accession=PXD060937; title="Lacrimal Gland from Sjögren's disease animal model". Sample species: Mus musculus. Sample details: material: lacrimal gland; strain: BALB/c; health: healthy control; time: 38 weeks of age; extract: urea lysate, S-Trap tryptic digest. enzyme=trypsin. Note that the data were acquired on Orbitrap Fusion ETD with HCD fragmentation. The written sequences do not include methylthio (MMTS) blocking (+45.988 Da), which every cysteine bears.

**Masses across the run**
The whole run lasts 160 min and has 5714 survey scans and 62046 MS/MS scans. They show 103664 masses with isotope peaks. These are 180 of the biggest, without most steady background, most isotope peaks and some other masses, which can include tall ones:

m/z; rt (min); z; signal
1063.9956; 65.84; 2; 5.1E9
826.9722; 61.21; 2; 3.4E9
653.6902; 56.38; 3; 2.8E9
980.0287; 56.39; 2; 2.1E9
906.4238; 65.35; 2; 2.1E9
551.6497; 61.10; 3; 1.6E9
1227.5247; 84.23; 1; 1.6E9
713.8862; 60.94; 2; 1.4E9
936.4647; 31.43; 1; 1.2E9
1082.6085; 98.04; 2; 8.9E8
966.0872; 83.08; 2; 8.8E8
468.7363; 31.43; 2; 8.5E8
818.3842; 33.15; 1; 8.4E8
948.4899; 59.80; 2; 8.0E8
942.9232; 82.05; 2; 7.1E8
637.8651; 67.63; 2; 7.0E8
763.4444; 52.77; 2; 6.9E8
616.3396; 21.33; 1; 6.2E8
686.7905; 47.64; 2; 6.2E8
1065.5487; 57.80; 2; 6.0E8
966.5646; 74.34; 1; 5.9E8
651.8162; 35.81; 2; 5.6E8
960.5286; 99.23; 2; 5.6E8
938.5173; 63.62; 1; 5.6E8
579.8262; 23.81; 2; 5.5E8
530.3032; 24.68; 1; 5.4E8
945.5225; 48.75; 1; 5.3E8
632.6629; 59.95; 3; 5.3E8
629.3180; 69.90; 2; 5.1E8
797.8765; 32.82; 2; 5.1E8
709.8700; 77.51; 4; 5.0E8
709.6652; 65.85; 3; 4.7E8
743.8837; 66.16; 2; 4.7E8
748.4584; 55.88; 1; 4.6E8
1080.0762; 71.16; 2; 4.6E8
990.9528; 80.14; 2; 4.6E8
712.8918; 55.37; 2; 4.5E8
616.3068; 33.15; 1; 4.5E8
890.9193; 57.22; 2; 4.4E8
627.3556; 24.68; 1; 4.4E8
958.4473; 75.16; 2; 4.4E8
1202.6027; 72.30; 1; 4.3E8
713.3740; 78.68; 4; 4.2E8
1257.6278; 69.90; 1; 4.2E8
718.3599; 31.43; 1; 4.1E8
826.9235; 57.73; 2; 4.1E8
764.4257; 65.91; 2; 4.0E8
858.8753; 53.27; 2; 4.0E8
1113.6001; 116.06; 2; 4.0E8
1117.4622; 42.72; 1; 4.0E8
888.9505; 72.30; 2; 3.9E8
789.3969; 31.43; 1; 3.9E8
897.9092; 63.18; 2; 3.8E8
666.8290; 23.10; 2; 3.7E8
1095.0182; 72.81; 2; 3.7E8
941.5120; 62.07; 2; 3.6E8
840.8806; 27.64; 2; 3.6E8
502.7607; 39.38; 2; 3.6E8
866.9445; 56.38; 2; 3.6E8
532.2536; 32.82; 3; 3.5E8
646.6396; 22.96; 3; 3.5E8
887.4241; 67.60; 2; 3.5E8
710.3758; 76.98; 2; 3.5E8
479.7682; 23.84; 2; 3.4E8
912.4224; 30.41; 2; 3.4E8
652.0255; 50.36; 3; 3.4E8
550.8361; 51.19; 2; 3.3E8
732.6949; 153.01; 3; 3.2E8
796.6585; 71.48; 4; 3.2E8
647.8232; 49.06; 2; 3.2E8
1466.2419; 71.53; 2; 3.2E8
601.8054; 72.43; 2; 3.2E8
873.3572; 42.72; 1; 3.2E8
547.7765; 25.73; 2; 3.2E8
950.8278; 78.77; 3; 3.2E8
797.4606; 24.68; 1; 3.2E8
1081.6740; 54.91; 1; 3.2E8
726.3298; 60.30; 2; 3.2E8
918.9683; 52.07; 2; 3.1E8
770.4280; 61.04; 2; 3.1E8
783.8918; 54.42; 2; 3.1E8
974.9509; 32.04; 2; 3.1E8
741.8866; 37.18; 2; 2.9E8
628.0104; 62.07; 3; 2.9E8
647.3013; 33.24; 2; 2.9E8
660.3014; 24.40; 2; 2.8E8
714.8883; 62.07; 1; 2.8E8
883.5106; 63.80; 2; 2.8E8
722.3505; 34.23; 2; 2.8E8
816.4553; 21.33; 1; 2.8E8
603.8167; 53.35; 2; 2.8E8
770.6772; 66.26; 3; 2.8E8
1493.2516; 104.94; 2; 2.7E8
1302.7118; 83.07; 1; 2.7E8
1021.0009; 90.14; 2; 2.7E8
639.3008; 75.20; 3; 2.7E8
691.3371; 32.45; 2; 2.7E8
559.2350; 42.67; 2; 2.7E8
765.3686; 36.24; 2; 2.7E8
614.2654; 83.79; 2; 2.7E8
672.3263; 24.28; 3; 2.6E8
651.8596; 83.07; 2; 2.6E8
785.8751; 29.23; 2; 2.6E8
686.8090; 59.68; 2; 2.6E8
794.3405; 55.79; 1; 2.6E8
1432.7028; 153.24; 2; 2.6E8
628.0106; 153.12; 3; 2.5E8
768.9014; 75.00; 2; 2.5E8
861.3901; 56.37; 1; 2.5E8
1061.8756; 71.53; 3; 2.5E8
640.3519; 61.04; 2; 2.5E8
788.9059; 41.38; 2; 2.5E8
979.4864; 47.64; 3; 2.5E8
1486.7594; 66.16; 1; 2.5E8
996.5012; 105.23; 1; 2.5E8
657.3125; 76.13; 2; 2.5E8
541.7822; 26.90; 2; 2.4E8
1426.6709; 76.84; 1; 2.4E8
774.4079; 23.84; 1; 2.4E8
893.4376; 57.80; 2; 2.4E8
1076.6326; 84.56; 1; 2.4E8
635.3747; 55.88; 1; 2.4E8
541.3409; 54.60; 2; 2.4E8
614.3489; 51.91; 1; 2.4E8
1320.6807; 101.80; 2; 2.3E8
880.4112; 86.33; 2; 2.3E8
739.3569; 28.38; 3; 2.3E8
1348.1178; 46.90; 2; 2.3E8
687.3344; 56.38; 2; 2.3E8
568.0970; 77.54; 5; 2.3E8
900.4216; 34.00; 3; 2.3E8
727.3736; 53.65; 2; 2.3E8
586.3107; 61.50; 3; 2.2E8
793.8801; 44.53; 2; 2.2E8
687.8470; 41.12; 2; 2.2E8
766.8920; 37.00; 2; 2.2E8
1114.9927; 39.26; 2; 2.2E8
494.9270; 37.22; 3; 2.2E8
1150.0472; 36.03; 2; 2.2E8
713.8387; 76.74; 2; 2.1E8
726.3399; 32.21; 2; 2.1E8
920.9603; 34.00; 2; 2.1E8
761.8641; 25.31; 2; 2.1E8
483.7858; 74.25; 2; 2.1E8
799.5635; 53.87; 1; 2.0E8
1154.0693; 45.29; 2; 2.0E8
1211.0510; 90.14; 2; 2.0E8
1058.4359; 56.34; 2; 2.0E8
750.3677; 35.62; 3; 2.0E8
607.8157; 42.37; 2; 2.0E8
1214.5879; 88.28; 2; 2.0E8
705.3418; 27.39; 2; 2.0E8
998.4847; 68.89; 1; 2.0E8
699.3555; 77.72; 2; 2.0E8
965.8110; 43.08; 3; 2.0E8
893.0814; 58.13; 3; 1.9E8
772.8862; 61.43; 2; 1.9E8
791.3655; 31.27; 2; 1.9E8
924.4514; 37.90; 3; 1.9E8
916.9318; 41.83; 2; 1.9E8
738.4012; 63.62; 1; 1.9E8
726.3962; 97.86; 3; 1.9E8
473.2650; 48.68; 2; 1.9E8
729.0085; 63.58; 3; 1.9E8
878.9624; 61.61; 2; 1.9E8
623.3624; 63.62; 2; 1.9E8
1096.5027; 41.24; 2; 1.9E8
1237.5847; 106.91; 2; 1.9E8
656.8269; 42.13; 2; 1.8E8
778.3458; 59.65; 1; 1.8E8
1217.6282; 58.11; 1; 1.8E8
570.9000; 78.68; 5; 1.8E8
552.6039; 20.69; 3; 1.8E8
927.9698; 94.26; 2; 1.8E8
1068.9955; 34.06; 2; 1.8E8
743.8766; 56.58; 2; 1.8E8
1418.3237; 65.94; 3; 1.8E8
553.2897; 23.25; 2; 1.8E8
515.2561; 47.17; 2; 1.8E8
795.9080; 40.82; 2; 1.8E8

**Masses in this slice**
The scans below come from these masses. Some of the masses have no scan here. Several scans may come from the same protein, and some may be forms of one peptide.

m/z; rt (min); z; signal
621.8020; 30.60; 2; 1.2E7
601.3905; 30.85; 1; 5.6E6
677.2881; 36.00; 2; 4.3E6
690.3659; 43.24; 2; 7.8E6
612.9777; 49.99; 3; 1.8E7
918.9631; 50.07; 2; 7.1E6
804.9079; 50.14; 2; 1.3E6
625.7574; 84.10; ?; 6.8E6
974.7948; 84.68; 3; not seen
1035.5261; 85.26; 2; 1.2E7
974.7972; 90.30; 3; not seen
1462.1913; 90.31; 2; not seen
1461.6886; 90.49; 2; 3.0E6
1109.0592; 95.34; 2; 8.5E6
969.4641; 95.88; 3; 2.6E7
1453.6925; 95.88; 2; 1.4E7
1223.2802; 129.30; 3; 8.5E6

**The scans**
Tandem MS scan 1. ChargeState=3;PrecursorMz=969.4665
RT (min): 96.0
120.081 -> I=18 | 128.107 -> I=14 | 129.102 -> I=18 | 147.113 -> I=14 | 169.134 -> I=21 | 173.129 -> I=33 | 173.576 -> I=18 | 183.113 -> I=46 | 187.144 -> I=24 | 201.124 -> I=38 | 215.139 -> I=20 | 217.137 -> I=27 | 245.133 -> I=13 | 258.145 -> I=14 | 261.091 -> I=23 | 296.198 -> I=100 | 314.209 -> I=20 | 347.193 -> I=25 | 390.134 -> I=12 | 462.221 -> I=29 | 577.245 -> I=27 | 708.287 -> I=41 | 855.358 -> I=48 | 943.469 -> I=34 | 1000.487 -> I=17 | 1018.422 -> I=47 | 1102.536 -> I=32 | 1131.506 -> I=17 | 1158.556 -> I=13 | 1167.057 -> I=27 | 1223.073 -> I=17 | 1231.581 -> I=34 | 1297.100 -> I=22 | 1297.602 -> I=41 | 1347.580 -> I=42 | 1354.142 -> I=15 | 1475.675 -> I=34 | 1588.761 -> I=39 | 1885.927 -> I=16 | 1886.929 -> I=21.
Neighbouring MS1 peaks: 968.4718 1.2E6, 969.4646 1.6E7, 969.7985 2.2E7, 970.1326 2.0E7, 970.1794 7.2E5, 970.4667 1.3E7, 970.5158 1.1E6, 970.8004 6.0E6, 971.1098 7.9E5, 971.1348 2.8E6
Annotated peaks: y1 +K = 147.113, y3 +AE = 347.193, y4 +D = 462.221, y5 +D = 577.245, y6 +M = 708.287, y7 +F = 855.358, y8 +Y = 1018.422, y9 +L = 1131.506, y11 +DT = 1347.580, y12 +K = 1475.675, y13 +I = 1588.761, y16 +PTV = 1885.927, y16 2+ = 943.469, y17 2+ +N = 1000.487, y19 2+ +GF = 1102.536, y20 2+ +E = 1167.057, y21 2+ +E = 1231.581, y22 2+ +M = 1297.100, b2 +VT = 201.124, b3 +L = 314.209, y1-H2O = 129.102, y2-H2O = 258.145, b2-H2O = 183.113, b3-H2O = 296.198, a2 = 173.129, int. TL-CO = 187.144, int. TL = 215.139, int. LM-CO = 217.137, int. LM = 245.133, int. ME = 261.091, int. MEE = 390.134, imm F = 120.081, y22 2+ 13C = 1297.602, y16 13C = 1886.929
Best candidate: VTLMEEGFNPTVIKDTLYFMDDAEK
Reliability: very high, 99%
Source protein: Long-chain fatty acid transport protein 2 (Slc27a2, O35488)

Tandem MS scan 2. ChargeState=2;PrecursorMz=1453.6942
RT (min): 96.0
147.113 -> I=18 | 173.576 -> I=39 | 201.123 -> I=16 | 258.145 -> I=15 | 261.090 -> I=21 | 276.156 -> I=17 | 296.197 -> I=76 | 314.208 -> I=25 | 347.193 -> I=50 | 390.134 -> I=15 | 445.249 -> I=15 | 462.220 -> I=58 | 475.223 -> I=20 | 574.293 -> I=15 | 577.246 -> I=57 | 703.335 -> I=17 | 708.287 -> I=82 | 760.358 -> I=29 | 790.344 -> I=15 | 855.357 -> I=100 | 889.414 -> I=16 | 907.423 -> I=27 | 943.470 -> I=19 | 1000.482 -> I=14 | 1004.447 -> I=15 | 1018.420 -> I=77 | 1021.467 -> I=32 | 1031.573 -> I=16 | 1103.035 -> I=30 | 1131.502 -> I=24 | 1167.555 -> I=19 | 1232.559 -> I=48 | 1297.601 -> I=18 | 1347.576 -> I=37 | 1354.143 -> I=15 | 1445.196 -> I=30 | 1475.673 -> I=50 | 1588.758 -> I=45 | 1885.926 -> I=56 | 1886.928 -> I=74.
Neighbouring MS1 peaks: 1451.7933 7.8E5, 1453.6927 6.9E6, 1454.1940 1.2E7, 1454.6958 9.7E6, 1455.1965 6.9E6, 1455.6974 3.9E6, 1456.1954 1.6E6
The same neutral mass as scan 1, in a different charge state and at about the same time. The peaks in common include scan 1's y8, y9, y11, y12, y13, y16, y16 2+ and y17 2+.
Annotated peaks: y1 +K = 147.113, y2 +E = 276.156, y3 +A = 347.193, y4 +D = 462.220, y5 +D = 577.246, y6 +M = 708.287, y7 +F = 855.357, y8 +Y = 1018.420, y9 +L = 1131.502, y10 +T = 1232.559, y11 +D = 1347.576, y12 +K = 1475.673, y13 +I = 1588.758, y16 +PTV = 1885.926, y16 2+ = 943.470, y17 2+ +N = 1000.482, b2 +VT = 201.123, b3 +L = 314.208, b4 +M = 445.249, b5 +E = 574.293, b6 +E = 703.335, b7 +G = 760.358, b8 +F = 907.423, b9 +N = 1021.467, y2-H2O = 258.145, b3-H2O = 296.197, b8-H2O = 889.414, b9-NH3 = 1004.447, prec-NH3 2+ = 1445.196, int. ME = 261.090, int. MEE = 390.134, int. TLME = 475.223, y16 13C = 1886.928
Best candidate: VTLMEEGFNPTVIKDTLYFMDDAEK
Reliability: very high, 99%
Source protein: Long-chain fatty acid transport protein 2 (Slc27a2, O35488)

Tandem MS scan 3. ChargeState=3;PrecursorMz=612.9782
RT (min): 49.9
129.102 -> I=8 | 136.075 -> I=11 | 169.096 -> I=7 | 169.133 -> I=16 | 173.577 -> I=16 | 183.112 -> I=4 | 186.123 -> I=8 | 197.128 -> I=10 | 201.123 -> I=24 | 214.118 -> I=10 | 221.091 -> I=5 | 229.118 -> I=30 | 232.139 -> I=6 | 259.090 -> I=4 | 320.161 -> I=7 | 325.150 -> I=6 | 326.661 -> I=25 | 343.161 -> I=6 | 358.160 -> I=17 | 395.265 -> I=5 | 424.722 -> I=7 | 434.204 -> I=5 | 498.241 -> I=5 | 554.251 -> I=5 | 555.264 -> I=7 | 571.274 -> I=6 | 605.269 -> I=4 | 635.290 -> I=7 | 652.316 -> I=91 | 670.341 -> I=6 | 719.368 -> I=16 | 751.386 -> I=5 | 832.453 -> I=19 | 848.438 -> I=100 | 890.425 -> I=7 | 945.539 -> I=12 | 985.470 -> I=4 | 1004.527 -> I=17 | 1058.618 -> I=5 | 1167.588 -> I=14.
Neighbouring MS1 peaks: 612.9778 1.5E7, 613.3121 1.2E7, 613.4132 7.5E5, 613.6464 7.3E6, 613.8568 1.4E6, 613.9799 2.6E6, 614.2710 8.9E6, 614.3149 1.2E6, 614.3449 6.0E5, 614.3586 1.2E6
Annotated peaks: y2 +GR = 232.139, y4 +HE = 498.241, y5 +G = 555.264, y6 +P = 652.316, y6 2+ = 326.661, y7 +V = 751.386, y8 +P = 848.438, y8 2+ = 424.722, y10 +GV = 1004.527, y11 +Y = 1167.588, b2 +VE = 229.118, b3 +E = 358.160, b5 +VN = 571.274, b6 +V = 670.341, b8 +YG = 890.425, y6-NH3 = 635.290, b5-NH3 = 554.251, a2 = 201.123, int. VP-CO = 169.133, int. VN-CO = 186.123, int. VP = 197.128, int. VN = 214.118, int. YG = 221.091, int. EE = 259.090, int. VYG = 320.161, int. EVN-H2O = 325.150, int. EVN = 343.161, int. NVYG = 434.204, imm Y = 136.075
Best candidate: VEEVNVYGVPVPGHEGR
Reliability: very high, 99%
Source protein: Long-chain fatty acid transport protein 2 (Slc27a2, O35488)

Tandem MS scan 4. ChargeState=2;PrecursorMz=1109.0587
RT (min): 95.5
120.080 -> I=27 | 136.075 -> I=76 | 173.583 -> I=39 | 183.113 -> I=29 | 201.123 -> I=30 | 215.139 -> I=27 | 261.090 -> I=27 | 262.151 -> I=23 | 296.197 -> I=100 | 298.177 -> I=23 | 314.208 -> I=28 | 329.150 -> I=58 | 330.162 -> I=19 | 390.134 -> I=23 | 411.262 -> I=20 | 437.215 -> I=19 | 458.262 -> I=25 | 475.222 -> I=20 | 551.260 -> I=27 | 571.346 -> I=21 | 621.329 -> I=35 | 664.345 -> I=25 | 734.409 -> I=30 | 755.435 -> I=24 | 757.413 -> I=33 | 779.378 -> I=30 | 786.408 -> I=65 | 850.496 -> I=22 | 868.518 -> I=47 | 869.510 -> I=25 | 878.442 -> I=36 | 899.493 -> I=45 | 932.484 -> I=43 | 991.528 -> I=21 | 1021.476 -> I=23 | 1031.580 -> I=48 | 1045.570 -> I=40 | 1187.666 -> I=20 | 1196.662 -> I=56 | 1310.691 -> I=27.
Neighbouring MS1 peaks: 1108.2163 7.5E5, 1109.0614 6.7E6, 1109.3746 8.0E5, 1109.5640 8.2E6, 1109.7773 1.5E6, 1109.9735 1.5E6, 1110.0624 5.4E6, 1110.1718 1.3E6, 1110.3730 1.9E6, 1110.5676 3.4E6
Against scan 2, the neutral mass is about 689.27 Da lighter. Recurring here: scan 2's b2, b3 and b9. Moved by the same mass: that scan's y8 to 329.150 (y2 here), y12 to 786.408 (y6 here), y13 to 899.493 (y7 here), y16 to 1196.662 (y10 here).
Annotated peaks: y2 +YF = 329.150, y6 = 786.408, y7 +I = 899.493, y10 +PTV = 1196.662, y11 +N = 1310.691, b2 +VT = 201.123, b3 +L = 314.208, b9 = 1021.476, y15-NH3 2+ = 878.442, b2-H2O = 183.113, b3-H2O = 296.197, int. TL = 215.139, int. ME = 261.090, int. PTV = 298.177, int. MEE = 390.134, int. PTVI = 411.262, int. IKDT = 458.262, int. TLME = 475.222, imm F = 120.080, imm Y = 136.075
Best candidate: VTLMEEGFNPTVIKDTLYF
Reliability: high, 90%
Source protein: Long-chain fatty acid transport protein 2 (Slc27a2, O35488)

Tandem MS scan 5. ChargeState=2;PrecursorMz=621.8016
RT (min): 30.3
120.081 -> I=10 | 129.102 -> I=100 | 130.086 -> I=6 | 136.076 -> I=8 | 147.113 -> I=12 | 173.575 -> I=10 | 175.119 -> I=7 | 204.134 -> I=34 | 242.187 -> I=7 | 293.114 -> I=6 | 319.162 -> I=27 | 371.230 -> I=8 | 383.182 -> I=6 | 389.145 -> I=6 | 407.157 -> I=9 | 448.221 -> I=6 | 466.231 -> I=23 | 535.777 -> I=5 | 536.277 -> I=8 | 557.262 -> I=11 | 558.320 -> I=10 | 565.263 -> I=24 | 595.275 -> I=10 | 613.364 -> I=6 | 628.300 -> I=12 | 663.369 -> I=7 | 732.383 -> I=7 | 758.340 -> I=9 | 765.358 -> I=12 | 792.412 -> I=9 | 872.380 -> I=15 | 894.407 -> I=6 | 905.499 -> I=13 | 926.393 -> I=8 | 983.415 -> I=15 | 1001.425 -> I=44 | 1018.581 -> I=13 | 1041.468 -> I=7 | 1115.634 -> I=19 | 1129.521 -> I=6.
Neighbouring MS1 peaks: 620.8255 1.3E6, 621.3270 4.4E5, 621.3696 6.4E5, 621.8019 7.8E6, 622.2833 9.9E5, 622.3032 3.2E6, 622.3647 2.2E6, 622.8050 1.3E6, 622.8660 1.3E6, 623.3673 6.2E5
Annotated peaks: y1 +K = 147.113, y2 +G = 204.134, y3 +N[+0.9840] = 319.162, y4 +F = 466.231, y5 +E = 595.275, y6 +Y = 758.340, y7 +N = 872.380, y8 +E = 1001.425, y9 +K = 1129.521, y9 2+ = 565.263, b2 +IK = 242.187, b3 +E = 371.230, y1-H2O = 129.102, y1-NH3 = 130.086, y4-H2O = 448.221, y8-H2O = 983.415, int. YE = 293.114, int. ENY-H2O = 389.145, int. ENY = 407.157, imm F = 120.081, imm Y = 136.076
Best candidate: IKENYEFN[+0.9840]GK
Reliability: very high, 99%
Source protein: Long-chain fatty acid transport protein 2 (Slc27a2, O35488)

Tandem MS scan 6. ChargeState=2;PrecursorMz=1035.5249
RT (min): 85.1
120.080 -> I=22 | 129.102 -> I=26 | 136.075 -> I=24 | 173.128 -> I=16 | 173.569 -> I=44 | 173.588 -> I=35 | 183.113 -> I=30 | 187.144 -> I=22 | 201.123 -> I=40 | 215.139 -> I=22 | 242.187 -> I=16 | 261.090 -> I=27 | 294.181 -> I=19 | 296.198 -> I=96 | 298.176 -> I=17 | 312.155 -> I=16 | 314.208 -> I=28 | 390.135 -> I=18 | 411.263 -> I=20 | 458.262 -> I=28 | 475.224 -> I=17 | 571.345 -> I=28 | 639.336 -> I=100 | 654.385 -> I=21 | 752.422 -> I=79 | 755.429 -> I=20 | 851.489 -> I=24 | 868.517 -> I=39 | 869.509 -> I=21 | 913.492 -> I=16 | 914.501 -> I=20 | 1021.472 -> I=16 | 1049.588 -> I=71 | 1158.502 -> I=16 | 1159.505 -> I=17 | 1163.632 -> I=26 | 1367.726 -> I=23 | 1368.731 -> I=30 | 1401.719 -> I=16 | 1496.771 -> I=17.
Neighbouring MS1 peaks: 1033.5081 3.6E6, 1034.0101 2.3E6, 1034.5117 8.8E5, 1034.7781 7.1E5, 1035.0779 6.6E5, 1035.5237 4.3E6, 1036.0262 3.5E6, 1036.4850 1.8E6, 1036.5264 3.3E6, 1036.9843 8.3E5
Compared with scan 4, this peptide measures about 147.07 Da lighter. The peaks in common include that scan's b2, b3 and b9. Moved by the same mass: that scan's y6 to 639.336 (y5 here), y7 to 752.422 (y6 here), y10 to 1049.588 (y9 here), y11 to 1163.632 (y10 here).
Annotated peaks: y5 = 639.336, y6 +I = 752.422, y7 +V = 851.489, y9 +PT = 1049.588, y10 +N = 1163.632, y12 +GF = 1367.726, y13 +E = 1496.771, b2 +VT = 201.123, b3 +L = 314.208, b9 = 1021.472, b2-H2O = 183.113, b3-H2O = 296.198, a2 = 173.128, int. TL-CO = 187.144, int. TL = 215.139, int. IK = 242.187, int. ME = 261.090, int. PTV = 298.176, int. MEE = 390.135, int. PTVI = 411.263, int. IKDT = 458.262, int. TLME = 475.224, int. PTVIKD = 654.385, imm F = 120.080, imm Y = 136.075, y12 13C = 1368.731
Best candidate: VTLMEEGFNPTVIKDTLY
Reliability: very high, 99%
Source protein: Long-chain fatty acid transport protein 2 (Slc27a2, O35488)

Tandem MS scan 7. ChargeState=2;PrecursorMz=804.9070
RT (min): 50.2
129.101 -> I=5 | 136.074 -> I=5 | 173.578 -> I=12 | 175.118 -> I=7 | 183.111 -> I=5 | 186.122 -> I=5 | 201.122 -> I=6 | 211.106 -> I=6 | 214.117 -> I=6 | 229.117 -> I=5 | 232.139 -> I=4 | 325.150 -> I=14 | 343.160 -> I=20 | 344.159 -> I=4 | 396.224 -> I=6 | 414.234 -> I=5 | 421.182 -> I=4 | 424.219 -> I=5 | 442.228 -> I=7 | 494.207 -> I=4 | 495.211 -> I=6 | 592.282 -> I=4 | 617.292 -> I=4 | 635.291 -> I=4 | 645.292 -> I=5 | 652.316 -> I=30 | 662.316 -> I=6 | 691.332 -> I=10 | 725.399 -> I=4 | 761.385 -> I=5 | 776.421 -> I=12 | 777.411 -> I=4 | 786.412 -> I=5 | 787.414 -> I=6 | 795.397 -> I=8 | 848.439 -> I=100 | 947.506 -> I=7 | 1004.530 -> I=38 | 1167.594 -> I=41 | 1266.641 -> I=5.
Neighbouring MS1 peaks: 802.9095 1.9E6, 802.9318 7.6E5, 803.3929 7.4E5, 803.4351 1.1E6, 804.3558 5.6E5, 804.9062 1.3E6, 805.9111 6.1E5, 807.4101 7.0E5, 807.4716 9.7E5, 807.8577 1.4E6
Relative to scan 3, the neutral mass is about 228.11 Da lighter. The peaks in common include that scan's y2, y6, y8, y10 and y11. Shifted by that mass: that scan's b5 to 343.160 (b3 here), b6 to 442.228 (b4 here), b8 to 662.316 (b6 here).
Annotated peaks: y1 +R = 175.118, y2 +G = 232.139, y6 = 652.316, y8 +PV = 848.439, y9 +V = 947.506, y10 +G = 1004.530, y11 +Y = 1167.594, y12 +V = 1266.641, b2 +EV = 229.117, b3 +N = 343.160, b4 +V = 442.228, b6 +YG = 662.316, b7 +V = 761.385, y3-NH3 = 344.159, y6-NH3 = 635.291, b2-H2O = 211.106, b3-H2O = 325.150, b4-H2O = 424.219, b6-NH3 = 645.292, a2 = 201.122, a4 = 414.234, int. VN-CO = 186.122, int. VN = 214.117, int. PGHE = 421.182, imm Y = 136.074
Best candidate: EVNVYGVPVPGHEGR
Reliability: very high, 99%
Source protein: Long-chain fatty acid transport protein 2 (Slc27a2, O35488)

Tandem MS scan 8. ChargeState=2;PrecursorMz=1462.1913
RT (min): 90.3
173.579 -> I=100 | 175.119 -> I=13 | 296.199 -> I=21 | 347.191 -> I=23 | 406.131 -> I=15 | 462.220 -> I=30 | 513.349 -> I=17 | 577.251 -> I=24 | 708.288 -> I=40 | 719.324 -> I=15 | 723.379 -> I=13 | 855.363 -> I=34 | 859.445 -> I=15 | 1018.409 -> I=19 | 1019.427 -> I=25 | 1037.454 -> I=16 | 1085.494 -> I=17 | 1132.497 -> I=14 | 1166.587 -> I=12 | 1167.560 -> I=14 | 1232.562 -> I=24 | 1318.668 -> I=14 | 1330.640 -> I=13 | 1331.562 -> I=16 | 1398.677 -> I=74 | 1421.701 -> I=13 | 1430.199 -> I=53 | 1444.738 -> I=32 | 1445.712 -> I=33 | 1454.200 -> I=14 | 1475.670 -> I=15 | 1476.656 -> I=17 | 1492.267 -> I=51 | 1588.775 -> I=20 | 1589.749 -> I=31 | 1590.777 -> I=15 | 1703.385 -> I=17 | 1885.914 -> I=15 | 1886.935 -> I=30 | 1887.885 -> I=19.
Annotated peaks: y3 +AEK = 347.191, y4 +D = 462.220, y5 +D = 577.251, y6 +M = 708.288, y7 +F = 855.363, y8 +Y = 1018.409, y10 +TL = 1232.562, y12 +KD = 1475.670, y13 +I = 1588.775, y16 +PTV = 1885.914, b6 = 719.324, b9 +GFN = 1037.454, b3-H2O = 296.199, b17-H2O = 1886.935, int. M[+15.9949]EE = 406.131
Best candidate: VTLM[+15.9949]EEGFNPTVIKDTLYFMDDAEK isolated at M+1
Reliability: high, 90%
Source protein: Long-chain fatty acid transport protein 2 (Slc27a2, O35488)

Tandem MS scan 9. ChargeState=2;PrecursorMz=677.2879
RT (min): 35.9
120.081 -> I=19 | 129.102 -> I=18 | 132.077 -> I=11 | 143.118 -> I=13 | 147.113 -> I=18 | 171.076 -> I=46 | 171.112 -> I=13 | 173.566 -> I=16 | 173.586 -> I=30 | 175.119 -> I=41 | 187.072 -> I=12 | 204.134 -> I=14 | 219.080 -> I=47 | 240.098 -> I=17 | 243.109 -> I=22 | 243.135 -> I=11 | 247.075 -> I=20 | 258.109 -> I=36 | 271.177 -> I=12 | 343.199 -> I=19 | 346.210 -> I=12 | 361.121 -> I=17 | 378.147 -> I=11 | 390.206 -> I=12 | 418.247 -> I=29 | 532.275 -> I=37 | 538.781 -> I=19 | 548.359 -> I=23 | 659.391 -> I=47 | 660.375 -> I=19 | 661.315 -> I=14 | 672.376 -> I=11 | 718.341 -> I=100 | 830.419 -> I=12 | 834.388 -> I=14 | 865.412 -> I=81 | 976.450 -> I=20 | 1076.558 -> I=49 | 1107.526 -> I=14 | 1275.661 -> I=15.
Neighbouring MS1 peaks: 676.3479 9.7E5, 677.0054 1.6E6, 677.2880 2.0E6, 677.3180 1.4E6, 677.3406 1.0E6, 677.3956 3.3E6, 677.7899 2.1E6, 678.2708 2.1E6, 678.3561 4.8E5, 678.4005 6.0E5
Annotated peaks: y1 +K = 147.113, y3 +QA = 346.210, y5 +GE = 532.275, y6 +E = 661.315, y7 +G = 718.341, y8 +F = 865.412, y10 +NQ = 1107.526, b2 +DM = 247.075, b3 +N = 361.121, y1-H2O = 129.102, y9-NH3 = 976.450, a2 = 219.080, int. GE = 187.072, int. EQ-H2O = 240.098, int. NQ = 243.109, int. EQ = 258.109, imm F = 120.081
Best candidate: DMNQFGEGEQAK
Reliability: very high, 99%
Source protein: Vigilin (Hdlbp, Q8VDJ3)

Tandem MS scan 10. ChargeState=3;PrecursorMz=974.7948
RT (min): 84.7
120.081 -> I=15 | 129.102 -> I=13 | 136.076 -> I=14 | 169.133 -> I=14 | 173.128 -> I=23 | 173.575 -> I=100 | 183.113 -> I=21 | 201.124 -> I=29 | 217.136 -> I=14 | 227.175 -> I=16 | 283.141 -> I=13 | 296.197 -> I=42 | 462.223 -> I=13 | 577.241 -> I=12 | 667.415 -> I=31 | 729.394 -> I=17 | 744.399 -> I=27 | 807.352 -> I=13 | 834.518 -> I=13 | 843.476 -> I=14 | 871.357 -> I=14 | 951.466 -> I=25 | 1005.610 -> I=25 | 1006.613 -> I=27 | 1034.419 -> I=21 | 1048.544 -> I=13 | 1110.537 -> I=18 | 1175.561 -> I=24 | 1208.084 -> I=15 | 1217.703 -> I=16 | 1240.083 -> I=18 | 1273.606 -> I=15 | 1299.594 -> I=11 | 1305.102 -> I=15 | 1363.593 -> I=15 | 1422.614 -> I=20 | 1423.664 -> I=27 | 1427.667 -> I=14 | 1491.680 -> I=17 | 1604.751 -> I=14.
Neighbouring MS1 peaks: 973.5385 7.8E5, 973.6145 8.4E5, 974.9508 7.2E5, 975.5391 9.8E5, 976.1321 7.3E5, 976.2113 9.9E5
Compared with scan 1, the neutral mass is about 15.98 Da heavier. The peaks in common include scan 1's b2, y4 and y5. Moved by the same mass: that scan's y7 to 871.357, y8 to 1034.419, y11 to 1363.593, y12 to 1491.680, y13 to 1604.751.
Annotated peaks: y4 = 462.223, y5 +D = 577.241, y7 +FM[+15.9949] = 871.357, y8 +Y = 1034.419, y11 +DTL = 1363.593, y12 +K = 1491.680, y13 +I = 1604.751, y16 2+ +PTV = 951.466, y19 2+ +GFN = 1110.537, y22 2+ +MEE = 1305.102, b2 +VT = 201.124, y1-H2O = 129.102, y7-CH4SO = 807.352, b2-H2O = 183.113, b3-H2O = 296.197, a2 = 173.128, imm F = 120.081, imm Y = 136.076
Best candidate: VTLMEEGFNPTVIKDTLYFM[+15.9949]DDAEK
Reliability: high, 90%
Source protein: Long-chain fatty acid transport protein 2 (Slc27a2, O35488)

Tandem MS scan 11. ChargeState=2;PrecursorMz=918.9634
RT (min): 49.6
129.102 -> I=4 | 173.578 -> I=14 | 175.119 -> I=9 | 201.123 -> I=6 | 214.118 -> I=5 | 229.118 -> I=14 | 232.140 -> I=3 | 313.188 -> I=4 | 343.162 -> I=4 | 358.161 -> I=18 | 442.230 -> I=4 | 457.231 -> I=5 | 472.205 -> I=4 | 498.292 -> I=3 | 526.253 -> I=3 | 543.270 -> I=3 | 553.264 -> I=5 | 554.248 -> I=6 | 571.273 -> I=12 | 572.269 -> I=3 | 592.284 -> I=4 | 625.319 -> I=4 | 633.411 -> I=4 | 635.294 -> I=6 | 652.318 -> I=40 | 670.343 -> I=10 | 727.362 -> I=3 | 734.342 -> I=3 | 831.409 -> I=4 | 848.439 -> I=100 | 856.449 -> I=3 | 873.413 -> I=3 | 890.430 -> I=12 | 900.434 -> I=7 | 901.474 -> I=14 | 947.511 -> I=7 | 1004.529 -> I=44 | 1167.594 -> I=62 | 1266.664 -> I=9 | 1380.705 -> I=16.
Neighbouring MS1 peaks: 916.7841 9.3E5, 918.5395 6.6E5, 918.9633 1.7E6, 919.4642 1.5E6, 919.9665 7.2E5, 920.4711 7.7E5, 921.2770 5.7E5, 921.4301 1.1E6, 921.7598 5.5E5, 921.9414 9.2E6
The same neutral mass as scan 3, in a different charge state and at about the same time. Recurring here: scan 3's b5, b6, b8, y2, y6, y8, y10 and y11.
Annotated peaks: y1 +R = 175.119, y2 +G = 232.140, y6 = 652.318, y8 +PV = 848.439, y9 +V = 947.511, y10 +G = 1004.529, y11 +Y = 1167.594, y12 +V = 1266.664, y13 +N = 1380.705, b2 +VE = 229.118, b3 +E = 358.161, b4 +V = 457.231, b5 +N = 571.273, b6 +V = 670.343, b8 +YG = 890.430, y6-NH3 = 635.294, y8-NH3 = 831.409, y12-NH3 2+ = 625.319, b5-H2O = 553.264, b5-NH3 = 554.248, a2 = 201.123, int. VN = 214.118, int. VNV = 313.188, int. EVN = 343.162, int. EVNV = 442.230, int. EEVN = 472.205
Best candidate: VEEVNVYGVPVPGHEGR
Reliability: very high, 99%
Source protein: Long-chain fatty acid transport protein 2 (Slc27a2, O35488)

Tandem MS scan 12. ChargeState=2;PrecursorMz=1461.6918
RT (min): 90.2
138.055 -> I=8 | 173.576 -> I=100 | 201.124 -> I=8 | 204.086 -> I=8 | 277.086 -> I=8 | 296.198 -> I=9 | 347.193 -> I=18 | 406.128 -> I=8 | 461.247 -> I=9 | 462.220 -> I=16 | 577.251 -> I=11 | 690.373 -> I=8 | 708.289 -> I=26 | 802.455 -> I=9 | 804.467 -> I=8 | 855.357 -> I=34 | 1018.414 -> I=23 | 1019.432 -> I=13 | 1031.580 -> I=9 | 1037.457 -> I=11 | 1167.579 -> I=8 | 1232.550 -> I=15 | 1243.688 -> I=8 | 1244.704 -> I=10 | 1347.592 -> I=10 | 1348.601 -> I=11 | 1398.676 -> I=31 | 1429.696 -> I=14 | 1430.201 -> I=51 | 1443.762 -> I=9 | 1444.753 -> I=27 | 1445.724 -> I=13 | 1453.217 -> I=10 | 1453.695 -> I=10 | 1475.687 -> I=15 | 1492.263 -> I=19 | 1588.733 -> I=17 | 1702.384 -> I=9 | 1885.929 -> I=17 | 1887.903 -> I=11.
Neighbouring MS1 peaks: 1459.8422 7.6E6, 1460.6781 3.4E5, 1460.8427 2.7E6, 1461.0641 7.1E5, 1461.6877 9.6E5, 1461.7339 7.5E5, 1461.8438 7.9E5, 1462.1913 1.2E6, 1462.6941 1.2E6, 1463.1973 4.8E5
Same neutral mass as scan 10, at another charge, but 6 min later. A modification may sit on another residue here, which would move the fragments between the two sites. Recurring here: scan 10's b2, y4 and y5.
Annotated peaks: y3 +AEK = 347.193, y4 +D = 462.220, y5 +D = 577.251, y6 +M = 708.289, y7 +F = 855.357, y8 +Y = 1018.414, y10 +TL = 1232.550, y11 +D = 1347.592, y12 +K = 1475.687, y13 +I = 1588.733, y16 +PTV = 1885.929, b2 +VT = 201.124, b4 +LM[+15.9949] = 461.247, b9 = 1037.457, b3-H2O = 296.198, b9-H2O = 1019.432, b13-H2O = 1429.696, int. M[+15.9949]E = 277.086, int. M[+15.9949]EE = 406.128, y11 13C = 1348.601
Best candidate: VTLM[+15.9949]EEGFNPTVIKDTLYFMDDAEK
Reliability: very high, 99%
Source protein: Long-chain fatty acid transport protein 2 (Slc27a2, O35488)

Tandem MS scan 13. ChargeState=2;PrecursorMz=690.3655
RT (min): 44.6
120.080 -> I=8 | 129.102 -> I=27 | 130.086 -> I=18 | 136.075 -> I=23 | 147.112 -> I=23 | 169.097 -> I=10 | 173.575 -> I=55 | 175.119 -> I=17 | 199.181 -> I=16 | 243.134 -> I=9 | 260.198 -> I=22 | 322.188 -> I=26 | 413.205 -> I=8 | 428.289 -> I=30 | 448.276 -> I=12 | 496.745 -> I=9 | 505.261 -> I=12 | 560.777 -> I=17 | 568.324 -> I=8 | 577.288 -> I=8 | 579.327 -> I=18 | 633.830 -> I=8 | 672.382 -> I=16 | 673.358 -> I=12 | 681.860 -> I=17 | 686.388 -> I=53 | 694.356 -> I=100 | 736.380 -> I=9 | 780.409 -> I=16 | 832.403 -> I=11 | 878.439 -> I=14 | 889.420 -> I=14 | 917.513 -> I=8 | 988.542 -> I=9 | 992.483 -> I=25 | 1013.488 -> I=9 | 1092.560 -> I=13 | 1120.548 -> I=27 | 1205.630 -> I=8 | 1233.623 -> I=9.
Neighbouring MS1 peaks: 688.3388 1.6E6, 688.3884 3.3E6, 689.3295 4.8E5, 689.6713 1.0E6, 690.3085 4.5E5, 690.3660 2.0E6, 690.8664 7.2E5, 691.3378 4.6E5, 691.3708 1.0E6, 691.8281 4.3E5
Annotated peaks: y1 +K = 147.112, y2 +I = 260.198, y6 = 686.388, y9 +PDD = 1013.488, y11 2+ +PR = 633.830, b5 = 579.327, b6 +D = 694.356, b8 +PS = 878.439, b9 +N = 992.483, b9 2+ = 496.745, b10 +Q = 1120.548, b10 2+ = 560.777, b11 +I = 1233.623, y1-H2O = 129.102, y1-NH3 = 130.086, a11 = 1205.630, prec-NH3 2+ = 681.860
Best candidate: IPRPDDPSNQIK
Reliability: very high, 99%
Source protein: Vigilin (Hdlbp, Q8VDJ3)

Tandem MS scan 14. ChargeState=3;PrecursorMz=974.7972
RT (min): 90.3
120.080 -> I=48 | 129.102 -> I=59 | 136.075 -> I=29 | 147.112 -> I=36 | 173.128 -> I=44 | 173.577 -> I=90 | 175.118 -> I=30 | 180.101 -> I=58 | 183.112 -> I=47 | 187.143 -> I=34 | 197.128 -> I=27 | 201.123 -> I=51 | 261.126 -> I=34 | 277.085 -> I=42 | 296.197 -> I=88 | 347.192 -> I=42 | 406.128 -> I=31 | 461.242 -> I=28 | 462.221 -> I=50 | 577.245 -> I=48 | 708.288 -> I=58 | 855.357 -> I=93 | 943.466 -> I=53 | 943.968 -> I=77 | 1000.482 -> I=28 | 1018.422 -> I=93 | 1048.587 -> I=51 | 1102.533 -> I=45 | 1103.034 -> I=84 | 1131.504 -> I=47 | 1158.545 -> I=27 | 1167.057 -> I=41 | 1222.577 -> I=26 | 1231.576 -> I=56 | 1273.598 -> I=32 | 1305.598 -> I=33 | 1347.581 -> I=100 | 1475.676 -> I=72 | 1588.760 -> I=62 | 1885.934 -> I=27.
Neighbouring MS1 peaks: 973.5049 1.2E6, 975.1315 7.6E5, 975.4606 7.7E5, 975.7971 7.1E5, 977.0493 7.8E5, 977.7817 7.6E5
Same neutral mass as scan 12, at another charge and at about the same time. Recurring here: that scan's y5, y6, y7, y8, y11, y12, y13 and y16.
Annotated peaks: y1 +K = 147.112, y3 +AE = 347.192, y4 +D = 462.221, y5 +D = 577.245, y6 +M = 708.288, y7 +F = 855.357, y8 +Y = 1018.422, y9 +L = 1131.504, y11 +DT = 1347.581, y12 +K = 1475.676, y13 +I = 1588.760, y16 +PTV = 1885.934, y16 2+ = 943.466, y17 2+ +N = 1000.482, y19 2+ +GF = 1102.533, y20 2+ +E = 1167.057, y21 2+ +E = 1231.576, b2 +VT = 201.123, b4 +LM[+15.9949] = 461.242, y1-H2O = 129.102, y20-NH3 2+ = 1158.545, b2-H2O = 183.112, b3-H2O = 296.197, b21-NH3 2+ = 1222.577, a2 = 173.128, int. LM[+15.9949] = 261.126, int. M[+15.9949]E = 277.085, int. M[+15.9949]EE = 406.128, imm F = 120.080, imm Y = 136.075, y16 2+ 13C = 943.968, y19 2+ 13C = 1103.034
Best candidate: VTLM[+15.9949]EEGFNPTVIKDTLYFMDDAEK
Reliability: very high, 99%
Source protein: Long-chain fatty acid transport protein 2 (Slc27a2, O35488)

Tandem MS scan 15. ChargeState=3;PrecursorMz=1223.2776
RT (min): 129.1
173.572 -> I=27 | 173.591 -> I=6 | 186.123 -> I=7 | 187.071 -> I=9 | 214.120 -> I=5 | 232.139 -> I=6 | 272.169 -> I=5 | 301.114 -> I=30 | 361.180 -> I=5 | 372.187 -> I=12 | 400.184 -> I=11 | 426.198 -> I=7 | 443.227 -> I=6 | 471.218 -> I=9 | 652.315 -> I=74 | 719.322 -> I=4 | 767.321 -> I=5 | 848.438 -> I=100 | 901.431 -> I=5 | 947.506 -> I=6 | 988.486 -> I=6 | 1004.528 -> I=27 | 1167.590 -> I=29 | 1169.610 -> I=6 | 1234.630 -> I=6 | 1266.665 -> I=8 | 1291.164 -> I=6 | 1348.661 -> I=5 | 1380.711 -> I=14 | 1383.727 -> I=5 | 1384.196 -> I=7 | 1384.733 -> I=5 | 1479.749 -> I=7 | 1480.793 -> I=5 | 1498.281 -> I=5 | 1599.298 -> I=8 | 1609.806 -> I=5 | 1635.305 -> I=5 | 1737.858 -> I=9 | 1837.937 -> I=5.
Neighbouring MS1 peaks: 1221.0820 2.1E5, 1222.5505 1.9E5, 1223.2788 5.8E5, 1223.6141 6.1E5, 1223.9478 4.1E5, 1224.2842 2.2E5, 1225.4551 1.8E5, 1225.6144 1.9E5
Annotated peaks: nothing assigned
Best candidate: none found

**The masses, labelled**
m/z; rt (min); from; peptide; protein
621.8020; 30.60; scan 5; IKENYEFN[+0.9840]GK; Slc27a2
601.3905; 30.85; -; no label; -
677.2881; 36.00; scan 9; DMNQFGEGEQAK; Hdlbp
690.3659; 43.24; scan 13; IPRPDDPSNQIK; Hdlbp
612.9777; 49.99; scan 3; VEEVNVYGVPVPGHEGR; Slc27a2
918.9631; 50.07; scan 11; VEEVNVYGVPVPGHEGR; Slc27a2
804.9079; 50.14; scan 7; EVNVYGVPVPGHEGR; Slc27a2
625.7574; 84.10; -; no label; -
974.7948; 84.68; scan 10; VTLMEEGFNPTVIKDTLYFM[+15.9949]DDAEK; Slc27a2
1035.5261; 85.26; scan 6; VTLMEEGFNPTVIKDTLY; Slc27a2
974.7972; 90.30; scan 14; VTLM[+15.9949]EEGFNPTVIKDTLYFMDDAEK; Slc27a2
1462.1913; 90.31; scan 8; VTLM[+15.9949]EEGFNPTVIKDTLYFMDDAEK isolated at M+1; Slc27a2
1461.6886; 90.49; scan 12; VTLM[+15.9949]EEGFNPTVIKDTLYFMDDAEK; Slc27a2
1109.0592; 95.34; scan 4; VTLMEEGFNPTVIKDTLYF; Slc27a2
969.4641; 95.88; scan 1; VTLMEEGFNPTVIKDTLYFMDDAEK; Slc27a2
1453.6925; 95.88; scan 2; VTLMEEGFNPTVIKDTLYFMDDAEK; Slc27a2
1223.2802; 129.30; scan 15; no label; -

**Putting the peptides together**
- Scans 1, 2, 3, 4, 5, 6, 7, 8, 10, 11, 12 and 14: 6 peptides of Long-chain fatty acid transport protein 2 (Slc27a2, O35488). These scans cover residues 507-523, 531-540 and 576-600 of its 620 residues.
- Scans 9 and 13: 2 peptides of Vigilin (Hdlbp, Q8VDJ3). These scans cover residues 91-102 and 186-197 of its 1268 residues.